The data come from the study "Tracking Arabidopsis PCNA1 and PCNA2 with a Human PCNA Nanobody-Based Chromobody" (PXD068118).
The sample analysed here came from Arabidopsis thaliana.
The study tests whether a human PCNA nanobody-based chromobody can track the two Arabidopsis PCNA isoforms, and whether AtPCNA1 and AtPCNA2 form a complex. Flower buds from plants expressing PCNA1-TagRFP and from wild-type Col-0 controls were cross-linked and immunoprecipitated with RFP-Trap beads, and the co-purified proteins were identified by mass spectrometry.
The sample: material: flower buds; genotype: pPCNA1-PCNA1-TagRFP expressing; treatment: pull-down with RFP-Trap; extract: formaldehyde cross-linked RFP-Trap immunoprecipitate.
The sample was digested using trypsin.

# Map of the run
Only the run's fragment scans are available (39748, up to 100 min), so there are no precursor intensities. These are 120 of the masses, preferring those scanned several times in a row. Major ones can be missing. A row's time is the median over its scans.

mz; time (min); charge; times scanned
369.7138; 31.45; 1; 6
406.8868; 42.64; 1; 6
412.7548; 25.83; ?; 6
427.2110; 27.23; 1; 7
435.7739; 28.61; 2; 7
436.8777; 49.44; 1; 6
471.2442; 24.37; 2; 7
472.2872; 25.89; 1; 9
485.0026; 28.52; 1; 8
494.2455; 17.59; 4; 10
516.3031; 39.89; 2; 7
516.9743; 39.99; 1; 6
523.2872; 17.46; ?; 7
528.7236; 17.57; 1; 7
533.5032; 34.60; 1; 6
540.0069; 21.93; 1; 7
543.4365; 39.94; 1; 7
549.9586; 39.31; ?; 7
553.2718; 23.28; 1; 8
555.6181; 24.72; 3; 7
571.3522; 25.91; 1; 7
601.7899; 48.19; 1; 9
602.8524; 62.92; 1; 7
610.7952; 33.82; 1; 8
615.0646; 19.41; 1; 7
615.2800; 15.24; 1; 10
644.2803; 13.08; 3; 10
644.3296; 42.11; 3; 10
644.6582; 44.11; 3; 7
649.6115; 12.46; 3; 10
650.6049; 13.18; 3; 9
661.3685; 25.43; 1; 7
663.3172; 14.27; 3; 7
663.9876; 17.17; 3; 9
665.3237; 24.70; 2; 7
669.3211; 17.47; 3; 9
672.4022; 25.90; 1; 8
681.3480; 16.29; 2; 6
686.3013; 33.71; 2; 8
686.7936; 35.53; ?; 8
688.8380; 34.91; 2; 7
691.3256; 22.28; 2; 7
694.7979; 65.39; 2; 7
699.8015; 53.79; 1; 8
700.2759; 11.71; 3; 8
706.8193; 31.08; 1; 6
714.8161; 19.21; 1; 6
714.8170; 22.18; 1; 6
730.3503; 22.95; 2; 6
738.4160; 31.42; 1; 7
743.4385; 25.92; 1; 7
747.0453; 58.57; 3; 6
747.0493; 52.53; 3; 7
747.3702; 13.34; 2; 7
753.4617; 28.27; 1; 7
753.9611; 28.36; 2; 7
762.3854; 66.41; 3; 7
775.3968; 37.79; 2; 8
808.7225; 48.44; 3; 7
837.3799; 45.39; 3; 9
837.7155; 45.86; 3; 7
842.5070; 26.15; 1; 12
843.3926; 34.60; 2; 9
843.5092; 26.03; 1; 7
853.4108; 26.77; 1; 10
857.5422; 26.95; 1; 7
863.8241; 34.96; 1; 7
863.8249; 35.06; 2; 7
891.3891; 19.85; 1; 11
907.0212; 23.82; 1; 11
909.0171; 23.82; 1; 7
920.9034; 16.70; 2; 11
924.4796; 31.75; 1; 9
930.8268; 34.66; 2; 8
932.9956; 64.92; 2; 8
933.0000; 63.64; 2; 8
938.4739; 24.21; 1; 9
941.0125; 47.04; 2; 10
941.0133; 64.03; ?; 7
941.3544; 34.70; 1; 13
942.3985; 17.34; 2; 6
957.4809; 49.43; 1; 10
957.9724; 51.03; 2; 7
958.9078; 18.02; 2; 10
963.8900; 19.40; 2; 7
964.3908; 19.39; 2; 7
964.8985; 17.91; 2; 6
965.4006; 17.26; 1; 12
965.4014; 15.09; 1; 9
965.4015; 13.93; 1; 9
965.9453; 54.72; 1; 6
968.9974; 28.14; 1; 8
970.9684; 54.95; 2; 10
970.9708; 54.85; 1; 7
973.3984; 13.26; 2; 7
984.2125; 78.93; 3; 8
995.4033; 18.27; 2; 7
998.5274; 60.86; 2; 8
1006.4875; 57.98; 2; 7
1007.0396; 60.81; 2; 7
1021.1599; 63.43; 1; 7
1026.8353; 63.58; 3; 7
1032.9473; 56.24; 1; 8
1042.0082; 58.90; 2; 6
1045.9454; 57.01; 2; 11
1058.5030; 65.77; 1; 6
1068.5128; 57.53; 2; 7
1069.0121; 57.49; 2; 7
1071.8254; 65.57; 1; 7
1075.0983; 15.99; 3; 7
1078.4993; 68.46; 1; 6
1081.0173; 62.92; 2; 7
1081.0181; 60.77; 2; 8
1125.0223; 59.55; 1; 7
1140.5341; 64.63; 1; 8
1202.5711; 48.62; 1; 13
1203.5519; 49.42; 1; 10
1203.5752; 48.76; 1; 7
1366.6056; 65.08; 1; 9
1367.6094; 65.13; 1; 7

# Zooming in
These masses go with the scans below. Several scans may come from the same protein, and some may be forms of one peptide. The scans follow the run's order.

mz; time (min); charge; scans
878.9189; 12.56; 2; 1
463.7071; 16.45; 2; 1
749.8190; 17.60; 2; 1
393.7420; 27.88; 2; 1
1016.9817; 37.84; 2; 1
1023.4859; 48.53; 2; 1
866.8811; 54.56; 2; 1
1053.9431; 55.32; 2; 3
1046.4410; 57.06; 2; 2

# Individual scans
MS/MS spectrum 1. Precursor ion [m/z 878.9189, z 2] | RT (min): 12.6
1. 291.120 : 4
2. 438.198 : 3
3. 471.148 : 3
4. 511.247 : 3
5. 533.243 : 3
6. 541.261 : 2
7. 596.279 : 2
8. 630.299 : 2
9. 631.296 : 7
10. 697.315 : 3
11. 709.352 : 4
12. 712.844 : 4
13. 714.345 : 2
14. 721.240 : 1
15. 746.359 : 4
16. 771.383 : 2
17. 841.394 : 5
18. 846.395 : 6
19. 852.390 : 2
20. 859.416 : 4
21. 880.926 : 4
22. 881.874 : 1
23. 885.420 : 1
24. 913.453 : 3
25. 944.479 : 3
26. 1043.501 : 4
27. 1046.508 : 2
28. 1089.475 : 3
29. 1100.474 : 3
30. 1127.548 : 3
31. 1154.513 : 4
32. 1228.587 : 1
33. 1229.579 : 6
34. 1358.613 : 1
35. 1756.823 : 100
First choice: SQLAEGQAGERPPEC(+57.02)K
Conf.: 90%
Close rivals: none found
Fragment matches:
511.25,b5-H2O
533.24,y4
630.30,y5
697.32,b7-NH3
714.35,b7
771.38,y14²⁺
1043.50,y9
1127.55,b11
1154.51,y10-NH3
1228.59,y11

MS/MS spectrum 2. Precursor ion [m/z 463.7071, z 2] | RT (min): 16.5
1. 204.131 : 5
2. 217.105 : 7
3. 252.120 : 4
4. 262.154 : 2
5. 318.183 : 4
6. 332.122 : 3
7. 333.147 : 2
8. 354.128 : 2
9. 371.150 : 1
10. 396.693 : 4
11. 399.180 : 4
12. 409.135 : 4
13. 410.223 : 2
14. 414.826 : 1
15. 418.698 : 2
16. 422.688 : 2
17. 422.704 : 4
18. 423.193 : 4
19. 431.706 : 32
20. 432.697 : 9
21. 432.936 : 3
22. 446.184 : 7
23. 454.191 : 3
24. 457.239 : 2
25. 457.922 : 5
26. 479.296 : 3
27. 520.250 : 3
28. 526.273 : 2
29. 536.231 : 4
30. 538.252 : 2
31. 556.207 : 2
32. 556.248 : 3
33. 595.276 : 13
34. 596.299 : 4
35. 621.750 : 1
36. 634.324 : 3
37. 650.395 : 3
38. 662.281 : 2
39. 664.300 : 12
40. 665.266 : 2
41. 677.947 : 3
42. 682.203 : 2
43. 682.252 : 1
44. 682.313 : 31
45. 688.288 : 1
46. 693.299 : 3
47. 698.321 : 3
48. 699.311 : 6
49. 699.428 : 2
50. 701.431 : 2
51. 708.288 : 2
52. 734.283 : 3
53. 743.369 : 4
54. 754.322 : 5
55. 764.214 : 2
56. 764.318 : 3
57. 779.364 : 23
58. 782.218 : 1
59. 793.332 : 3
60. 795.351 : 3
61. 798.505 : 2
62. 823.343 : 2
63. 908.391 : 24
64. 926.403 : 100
First choice: M(+15.99)PSGEFSR
Conf.: 95%
Close rivals: none found
Fragment matches:
262.15,y2
332.12,b3
333.15,y6-NH3²⁺
431.71,parent-CH4SO²⁺
454.19,b5-CH4SO
520.25,y4-H2O
538.25,y4
595.28,y5
664.30,y6-H2O
665.27,b6
682.31,y6
688.29,b7-CH4SO
734.28,b7-H2O
779.36,y7
926.40,parent

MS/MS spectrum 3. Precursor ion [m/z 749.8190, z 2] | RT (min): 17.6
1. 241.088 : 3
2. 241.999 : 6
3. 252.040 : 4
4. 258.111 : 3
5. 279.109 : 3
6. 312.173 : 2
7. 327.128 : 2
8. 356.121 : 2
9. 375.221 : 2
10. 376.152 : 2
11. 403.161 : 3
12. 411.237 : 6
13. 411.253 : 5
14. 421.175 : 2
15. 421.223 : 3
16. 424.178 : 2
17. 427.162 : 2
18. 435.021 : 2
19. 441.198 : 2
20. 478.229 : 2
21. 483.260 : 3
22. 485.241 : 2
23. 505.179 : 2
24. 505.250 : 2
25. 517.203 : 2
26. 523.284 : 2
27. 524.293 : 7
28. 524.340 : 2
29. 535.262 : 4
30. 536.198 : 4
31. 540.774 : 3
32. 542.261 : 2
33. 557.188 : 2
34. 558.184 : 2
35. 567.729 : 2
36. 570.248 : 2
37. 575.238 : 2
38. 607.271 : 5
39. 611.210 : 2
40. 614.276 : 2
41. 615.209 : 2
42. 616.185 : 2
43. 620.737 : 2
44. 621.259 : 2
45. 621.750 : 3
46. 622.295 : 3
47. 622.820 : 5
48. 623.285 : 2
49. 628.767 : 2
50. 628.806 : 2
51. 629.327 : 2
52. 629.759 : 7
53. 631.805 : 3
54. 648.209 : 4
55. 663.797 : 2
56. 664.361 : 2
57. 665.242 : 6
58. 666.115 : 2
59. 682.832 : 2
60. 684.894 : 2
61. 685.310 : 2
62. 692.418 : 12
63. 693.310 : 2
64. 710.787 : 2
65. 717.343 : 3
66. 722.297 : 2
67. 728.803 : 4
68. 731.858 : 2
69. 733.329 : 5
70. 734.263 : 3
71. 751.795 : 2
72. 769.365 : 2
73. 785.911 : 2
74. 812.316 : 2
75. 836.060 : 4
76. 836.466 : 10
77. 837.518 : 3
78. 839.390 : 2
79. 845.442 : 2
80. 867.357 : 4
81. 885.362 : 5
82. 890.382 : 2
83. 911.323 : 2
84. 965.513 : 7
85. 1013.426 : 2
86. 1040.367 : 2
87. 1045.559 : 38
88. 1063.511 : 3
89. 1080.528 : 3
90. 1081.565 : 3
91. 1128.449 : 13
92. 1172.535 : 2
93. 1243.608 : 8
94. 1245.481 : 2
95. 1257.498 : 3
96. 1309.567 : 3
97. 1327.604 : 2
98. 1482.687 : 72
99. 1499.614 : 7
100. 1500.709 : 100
First choice: EIQN(+0.98)QYDEMEAK
Conf.: 75%
Close rivals: EIQNQ(+0.98)YDEMEAK (prob. 15%)
Positional isomers that this scan does not fully resolve.
Fragment matches (first sequence):
478.23,y4
607.27,y5
614.28,b5
628.77,y10²⁺
685.31,y11²⁺
722.30,y6
867.36,y7-H2O
885.36,y7
1013.43,y8
1128.45,y9

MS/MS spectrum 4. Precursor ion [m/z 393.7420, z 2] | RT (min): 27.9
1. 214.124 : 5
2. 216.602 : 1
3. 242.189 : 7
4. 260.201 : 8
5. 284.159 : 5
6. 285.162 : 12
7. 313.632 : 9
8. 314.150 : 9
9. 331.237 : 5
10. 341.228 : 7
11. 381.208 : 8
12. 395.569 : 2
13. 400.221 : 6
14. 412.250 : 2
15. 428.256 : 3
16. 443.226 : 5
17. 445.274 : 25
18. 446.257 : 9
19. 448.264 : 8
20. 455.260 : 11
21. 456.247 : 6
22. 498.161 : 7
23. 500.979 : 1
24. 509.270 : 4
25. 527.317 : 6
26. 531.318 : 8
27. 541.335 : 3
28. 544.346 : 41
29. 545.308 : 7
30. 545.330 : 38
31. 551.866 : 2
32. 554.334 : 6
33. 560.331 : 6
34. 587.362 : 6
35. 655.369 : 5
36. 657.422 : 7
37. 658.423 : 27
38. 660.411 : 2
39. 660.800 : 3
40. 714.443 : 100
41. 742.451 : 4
First choice: AGLVN(+0.98)ALK
Conf.: 50%
Close rivals: AGLVNALK isolated at M+1 (prob. 30%); anything else (prob. 20%)
A deamidated peptide is hard to tell from a heavier isotope of the unmodified one.
Fragment matches (first sequence):
242.19,y2-H2O
260.20,y2
331.24,y3
428.26,y4-H2O
446.26,y4
456.25,b5
509.27,b6-H2O
545.33,y5
658.42,y6

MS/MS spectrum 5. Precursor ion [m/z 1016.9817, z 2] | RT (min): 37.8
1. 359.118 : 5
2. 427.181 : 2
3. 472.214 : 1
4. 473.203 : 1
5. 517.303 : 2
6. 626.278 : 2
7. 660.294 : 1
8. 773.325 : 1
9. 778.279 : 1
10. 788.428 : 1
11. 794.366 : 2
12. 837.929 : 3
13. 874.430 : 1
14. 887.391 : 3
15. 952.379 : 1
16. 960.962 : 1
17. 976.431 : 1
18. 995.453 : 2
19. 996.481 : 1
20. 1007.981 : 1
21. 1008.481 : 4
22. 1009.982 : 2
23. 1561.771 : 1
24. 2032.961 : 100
First choice: N(+0.98)NEITAEEITERDEGALK
Conf.: 45%
Close rivals: NN(+0.98)EITAEEITERDEGALK (prob. 45%)
Positional isomers that this scan does not fully resolve.
Fragment matches (first sequence):
359.12,b3
517.30,y5
626.28,b6-H2O
773.33,b7
788.43,y7
837.93,y15²⁺
887.39,b16²⁺
1007.98,parent-H2O²⁺
1008.48,parent-NH3²⁺
1561.77,y14
2032.96,parent

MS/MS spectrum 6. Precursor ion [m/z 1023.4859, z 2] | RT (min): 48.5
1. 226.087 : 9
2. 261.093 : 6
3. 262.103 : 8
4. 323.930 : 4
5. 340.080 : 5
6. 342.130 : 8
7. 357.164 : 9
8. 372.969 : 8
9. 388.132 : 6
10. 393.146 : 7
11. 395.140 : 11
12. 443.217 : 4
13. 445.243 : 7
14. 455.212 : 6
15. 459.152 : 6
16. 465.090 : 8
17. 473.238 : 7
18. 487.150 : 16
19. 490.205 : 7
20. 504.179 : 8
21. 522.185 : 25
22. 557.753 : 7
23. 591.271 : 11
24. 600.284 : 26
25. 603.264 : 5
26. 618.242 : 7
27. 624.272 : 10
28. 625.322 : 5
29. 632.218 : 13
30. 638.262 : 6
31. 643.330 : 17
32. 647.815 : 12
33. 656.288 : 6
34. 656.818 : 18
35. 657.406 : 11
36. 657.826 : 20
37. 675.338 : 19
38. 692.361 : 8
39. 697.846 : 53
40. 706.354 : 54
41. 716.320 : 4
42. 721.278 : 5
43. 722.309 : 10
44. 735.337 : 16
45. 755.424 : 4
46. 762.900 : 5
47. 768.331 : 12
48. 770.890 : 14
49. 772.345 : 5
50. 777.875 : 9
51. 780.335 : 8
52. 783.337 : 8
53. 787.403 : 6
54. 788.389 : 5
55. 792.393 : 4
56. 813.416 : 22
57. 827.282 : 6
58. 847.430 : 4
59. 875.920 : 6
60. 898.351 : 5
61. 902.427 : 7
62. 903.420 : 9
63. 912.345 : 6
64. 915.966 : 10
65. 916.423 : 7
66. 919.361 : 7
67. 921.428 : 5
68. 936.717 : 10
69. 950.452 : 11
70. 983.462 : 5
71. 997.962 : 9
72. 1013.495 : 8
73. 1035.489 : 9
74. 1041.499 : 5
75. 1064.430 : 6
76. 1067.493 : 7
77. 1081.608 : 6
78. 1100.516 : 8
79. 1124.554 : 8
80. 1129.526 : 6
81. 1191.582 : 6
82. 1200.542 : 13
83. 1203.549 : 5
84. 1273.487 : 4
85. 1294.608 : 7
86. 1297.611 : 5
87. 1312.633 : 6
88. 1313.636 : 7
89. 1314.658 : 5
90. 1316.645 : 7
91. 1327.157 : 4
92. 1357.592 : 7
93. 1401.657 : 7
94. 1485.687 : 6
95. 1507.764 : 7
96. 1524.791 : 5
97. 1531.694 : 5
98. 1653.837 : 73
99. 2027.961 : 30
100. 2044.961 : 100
First choice: QNTTVDKPEDAIVIEMNE
Conf.: 99%
Close rivals: none found
Fragment matches:
262.10,y2
342.13,int PED
393.15,y3
504.18,y4-H2O
522.19,y4
591.27,b11-H2O²⁺
600.28,b11²⁺
618.24,y5-NH3
625.32,int PEDAIV
647.82,b12-H2O²⁺
656.82,b12²⁺
697.85,b13-NH3²⁺
706.35,b13²⁺
716.32,y6-H2O
762.90,b14²⁺
787.40,b7
792.39,y14-H2O²⁺
847.43,y7
902.43,y16²⁺
950.45,y17-H2O²⁺
1013.50,b9
1294.61,b12-H2O
1312.63,b12
1313.64,b12 13C
1485.69,y13-NH3
1507.76,b14-NH3
1524.79,b14
1653.84,b15

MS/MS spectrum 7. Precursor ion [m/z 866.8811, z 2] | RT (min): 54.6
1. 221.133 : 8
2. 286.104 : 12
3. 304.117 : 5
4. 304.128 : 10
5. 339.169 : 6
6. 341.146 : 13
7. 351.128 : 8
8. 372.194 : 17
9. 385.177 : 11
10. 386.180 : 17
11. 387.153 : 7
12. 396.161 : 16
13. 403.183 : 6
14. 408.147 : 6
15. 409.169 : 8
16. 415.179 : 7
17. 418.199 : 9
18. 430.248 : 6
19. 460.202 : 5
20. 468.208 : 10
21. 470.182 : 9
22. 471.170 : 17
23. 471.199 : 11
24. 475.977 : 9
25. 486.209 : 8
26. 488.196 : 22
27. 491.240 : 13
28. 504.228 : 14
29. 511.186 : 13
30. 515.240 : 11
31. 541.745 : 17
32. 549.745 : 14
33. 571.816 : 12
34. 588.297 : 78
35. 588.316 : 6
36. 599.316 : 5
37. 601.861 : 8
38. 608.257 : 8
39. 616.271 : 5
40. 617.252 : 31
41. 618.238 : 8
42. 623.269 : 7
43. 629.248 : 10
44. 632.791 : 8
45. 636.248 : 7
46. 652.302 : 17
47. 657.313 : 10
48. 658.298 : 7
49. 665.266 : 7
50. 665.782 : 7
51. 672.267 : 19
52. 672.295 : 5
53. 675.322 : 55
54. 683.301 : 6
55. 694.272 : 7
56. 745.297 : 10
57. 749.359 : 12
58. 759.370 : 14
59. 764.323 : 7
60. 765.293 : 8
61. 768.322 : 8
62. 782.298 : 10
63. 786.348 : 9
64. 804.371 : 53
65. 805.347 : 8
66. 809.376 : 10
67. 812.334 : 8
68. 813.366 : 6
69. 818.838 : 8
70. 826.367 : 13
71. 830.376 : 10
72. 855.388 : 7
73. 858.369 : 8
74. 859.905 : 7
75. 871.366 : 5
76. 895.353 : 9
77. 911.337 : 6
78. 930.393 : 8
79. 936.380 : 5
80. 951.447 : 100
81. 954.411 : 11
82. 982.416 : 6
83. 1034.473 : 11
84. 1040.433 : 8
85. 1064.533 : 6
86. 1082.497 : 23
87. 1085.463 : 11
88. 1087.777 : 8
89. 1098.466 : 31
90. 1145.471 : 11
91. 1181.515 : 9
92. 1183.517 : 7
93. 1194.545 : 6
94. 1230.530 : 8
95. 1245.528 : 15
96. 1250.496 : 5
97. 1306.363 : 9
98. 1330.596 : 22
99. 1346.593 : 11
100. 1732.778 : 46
First choice: SDTVTFMFESPTQDK
Conf.: 90%
Close rivals: none found
Fragment matches:
286.10,b3-H2O
304.12,b3
372.19,y3-H2O
385.18,b4-H2O
403.18,b4
415.18,int ESPT
491.24,y4
504.23,b5
541.75,y9²⁺
588.30,y5
657.31,y6-H2O
658.30,y6-NH3
675.32,y6
764.32,b7-H2O
786.35,y7-H2O
804.37,y7
858.37,parent-NH3²⁺
951.45,y8
1040.43,b9-H2O
1082.50,y9
1145.47,b10
1330.60,y11
1732.78,parent

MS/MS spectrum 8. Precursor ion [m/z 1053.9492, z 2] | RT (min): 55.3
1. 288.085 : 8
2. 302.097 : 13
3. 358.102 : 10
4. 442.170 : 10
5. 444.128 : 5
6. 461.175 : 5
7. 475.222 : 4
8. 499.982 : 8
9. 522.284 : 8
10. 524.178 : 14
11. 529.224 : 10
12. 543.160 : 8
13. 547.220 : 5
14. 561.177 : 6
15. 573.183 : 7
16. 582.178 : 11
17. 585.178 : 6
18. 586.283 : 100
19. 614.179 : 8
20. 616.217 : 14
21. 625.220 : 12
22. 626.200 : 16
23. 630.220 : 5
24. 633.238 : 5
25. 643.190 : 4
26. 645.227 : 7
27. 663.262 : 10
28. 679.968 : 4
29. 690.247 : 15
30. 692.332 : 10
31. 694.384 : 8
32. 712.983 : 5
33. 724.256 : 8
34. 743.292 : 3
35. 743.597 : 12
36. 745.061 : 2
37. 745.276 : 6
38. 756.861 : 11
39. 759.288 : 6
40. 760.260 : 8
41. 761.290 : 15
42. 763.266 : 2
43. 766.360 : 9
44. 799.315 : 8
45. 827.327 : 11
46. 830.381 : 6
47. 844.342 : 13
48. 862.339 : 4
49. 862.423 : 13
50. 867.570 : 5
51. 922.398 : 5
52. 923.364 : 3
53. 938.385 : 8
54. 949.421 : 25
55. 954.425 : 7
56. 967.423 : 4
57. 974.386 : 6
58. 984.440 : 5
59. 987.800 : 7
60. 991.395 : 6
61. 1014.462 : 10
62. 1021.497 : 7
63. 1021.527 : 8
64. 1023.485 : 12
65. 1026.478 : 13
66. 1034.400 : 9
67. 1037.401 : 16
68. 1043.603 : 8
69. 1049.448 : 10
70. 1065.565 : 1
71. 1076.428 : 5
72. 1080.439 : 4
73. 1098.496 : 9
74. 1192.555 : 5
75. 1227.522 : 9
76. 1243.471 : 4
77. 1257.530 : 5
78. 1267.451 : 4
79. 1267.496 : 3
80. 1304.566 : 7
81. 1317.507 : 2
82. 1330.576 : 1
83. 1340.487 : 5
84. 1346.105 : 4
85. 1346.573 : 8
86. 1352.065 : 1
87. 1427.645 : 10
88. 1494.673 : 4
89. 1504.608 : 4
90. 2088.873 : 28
First choice: ADDGSDTVTFM(+15.99)FESPTQDK
Conf.: 15%
Close rivals: ADDGSDTVTFMFESP(+15.99)TQDK (prob. 15%); anything else (prob. 70%)
Positional isomers that this scan does not fully resolve.
Fragment matches (first sequence):
302.10,b3
543.16,b6-H2O
561.18,b6
761.29,b8
862.34,b9
991.40,b10-H2O
1227.52,y10-H2O
1346.57,y11
1427.65,y12-H2O

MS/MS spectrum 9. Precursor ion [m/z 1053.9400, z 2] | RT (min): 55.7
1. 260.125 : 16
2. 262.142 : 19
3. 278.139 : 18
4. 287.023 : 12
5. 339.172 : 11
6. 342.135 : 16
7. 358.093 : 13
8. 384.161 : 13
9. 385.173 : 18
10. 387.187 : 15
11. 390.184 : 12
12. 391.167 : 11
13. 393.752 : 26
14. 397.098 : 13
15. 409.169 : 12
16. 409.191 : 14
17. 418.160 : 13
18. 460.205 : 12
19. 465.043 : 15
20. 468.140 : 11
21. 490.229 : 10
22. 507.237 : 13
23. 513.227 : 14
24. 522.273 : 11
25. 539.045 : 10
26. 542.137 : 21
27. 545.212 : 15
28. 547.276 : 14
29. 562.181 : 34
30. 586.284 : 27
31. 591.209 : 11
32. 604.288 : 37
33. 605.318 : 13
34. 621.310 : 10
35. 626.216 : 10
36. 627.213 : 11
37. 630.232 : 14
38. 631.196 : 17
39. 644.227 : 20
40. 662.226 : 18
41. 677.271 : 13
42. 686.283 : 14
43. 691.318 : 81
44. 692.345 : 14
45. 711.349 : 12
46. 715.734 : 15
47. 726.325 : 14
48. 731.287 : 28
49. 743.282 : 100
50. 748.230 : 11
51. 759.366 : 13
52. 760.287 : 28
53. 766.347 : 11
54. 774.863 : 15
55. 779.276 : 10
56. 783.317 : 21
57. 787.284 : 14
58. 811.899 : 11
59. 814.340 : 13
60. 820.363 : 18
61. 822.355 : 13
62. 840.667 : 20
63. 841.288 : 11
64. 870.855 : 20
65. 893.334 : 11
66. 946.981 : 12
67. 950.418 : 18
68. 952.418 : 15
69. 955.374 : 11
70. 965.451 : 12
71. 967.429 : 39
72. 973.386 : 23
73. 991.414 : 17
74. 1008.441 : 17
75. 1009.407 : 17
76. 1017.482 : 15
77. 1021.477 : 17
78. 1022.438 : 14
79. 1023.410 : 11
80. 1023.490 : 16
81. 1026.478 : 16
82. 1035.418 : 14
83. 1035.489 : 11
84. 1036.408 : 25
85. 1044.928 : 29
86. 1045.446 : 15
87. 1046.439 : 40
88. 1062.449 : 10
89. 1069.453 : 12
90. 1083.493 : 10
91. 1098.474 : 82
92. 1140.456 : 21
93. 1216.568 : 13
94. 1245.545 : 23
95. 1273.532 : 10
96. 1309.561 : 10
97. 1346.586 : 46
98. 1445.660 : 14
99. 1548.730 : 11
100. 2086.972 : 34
First choice: ADDGSDTVTFMFESP(+15.99)TQDK
Conf.: 45%
Close rivals: anything else (prob. 55%)
Fragment matches:
262.14,y2
586.28,y5-H2O
604.29,y5
662.23,b7
691.32,y6
743.28,b8-H2O
820.36,y7
822.36,y14-H2O²⁺
950.42,y8-NH3
967.43,y8
991.41,b10-H2O
1009.41,b10
1044.93,parent-H2O²⁺
1045.45,parent-NH3²⁺
1098.47,y9
1140.46,b11
1245.55,y10
1346.59,y11
1445.66,y12

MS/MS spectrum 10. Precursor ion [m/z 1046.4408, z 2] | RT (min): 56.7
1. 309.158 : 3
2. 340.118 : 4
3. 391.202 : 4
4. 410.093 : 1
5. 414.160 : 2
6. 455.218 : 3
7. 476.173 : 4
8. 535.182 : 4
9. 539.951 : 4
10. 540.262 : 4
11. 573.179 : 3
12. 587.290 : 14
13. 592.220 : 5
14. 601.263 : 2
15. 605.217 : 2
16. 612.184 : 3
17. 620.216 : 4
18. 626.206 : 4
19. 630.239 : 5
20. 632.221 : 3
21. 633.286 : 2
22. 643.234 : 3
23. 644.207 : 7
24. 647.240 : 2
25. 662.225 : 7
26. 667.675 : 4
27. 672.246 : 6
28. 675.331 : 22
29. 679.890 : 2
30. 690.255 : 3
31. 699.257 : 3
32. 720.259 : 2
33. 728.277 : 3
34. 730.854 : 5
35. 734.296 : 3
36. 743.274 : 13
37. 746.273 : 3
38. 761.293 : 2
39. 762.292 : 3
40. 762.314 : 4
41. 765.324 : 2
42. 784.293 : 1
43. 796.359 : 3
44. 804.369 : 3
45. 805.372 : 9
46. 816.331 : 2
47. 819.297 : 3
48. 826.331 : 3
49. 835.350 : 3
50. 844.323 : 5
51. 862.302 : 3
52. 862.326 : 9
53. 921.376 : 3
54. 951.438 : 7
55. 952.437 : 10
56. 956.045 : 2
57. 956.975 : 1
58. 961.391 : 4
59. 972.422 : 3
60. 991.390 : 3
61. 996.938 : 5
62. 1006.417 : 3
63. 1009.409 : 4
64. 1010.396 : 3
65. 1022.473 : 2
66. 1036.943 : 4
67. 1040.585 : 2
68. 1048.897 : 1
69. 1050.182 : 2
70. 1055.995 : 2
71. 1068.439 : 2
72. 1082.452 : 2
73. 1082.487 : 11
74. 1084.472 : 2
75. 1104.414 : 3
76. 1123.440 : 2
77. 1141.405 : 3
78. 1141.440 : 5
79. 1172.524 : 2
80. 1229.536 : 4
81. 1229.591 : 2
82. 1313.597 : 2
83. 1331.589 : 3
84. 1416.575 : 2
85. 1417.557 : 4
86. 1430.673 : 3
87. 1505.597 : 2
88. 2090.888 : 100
First choice: no reliable match

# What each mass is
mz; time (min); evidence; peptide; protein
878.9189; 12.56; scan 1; SQLAEGQAGERPPEC(+57.02)K; NAP1;2
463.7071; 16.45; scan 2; M(+15.99)PSGEFSR; PCNA2
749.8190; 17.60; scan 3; EIQN(+0.98)QYDEMEAK (site uncertain); NAP1;2
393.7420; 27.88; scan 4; AGLVN(+0.98)ALK (uncertain); NAP1;2 (or a close relative), if the peptide is right
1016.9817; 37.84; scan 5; N(+0.98)NEITAEEITERDEGALK (site uncertain); NAP1;2
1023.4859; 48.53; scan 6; QNTTVDKPEDAIVIEMNE; PCNA2
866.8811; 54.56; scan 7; SDTVTFMFESPTQDK; PCNA2
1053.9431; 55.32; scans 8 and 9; ADDGSDTVTFMFESP(+15.99)TQDK (only a guess); PCNA2, if the peptide is right
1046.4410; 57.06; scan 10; unknown; -

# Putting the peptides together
- Scans 1, 3 and 5: 3 peptides of Nucleosome assembly protein 1;2 (NAP1;2, Q9ZUP3). These scans cover residues 60-71, 136-153 and 362-377 of its 379 residues. Scan 4 may belong here too.
- Scans 2, 6 and 7: 3 peptides of Proliferating cell nuclear antigen 2 (PCNA2, Q9ZW35). These scans cover residues 96-110, 139-146 and 184-201 of its 264 residues. Scans 8 and 9 may belong here too.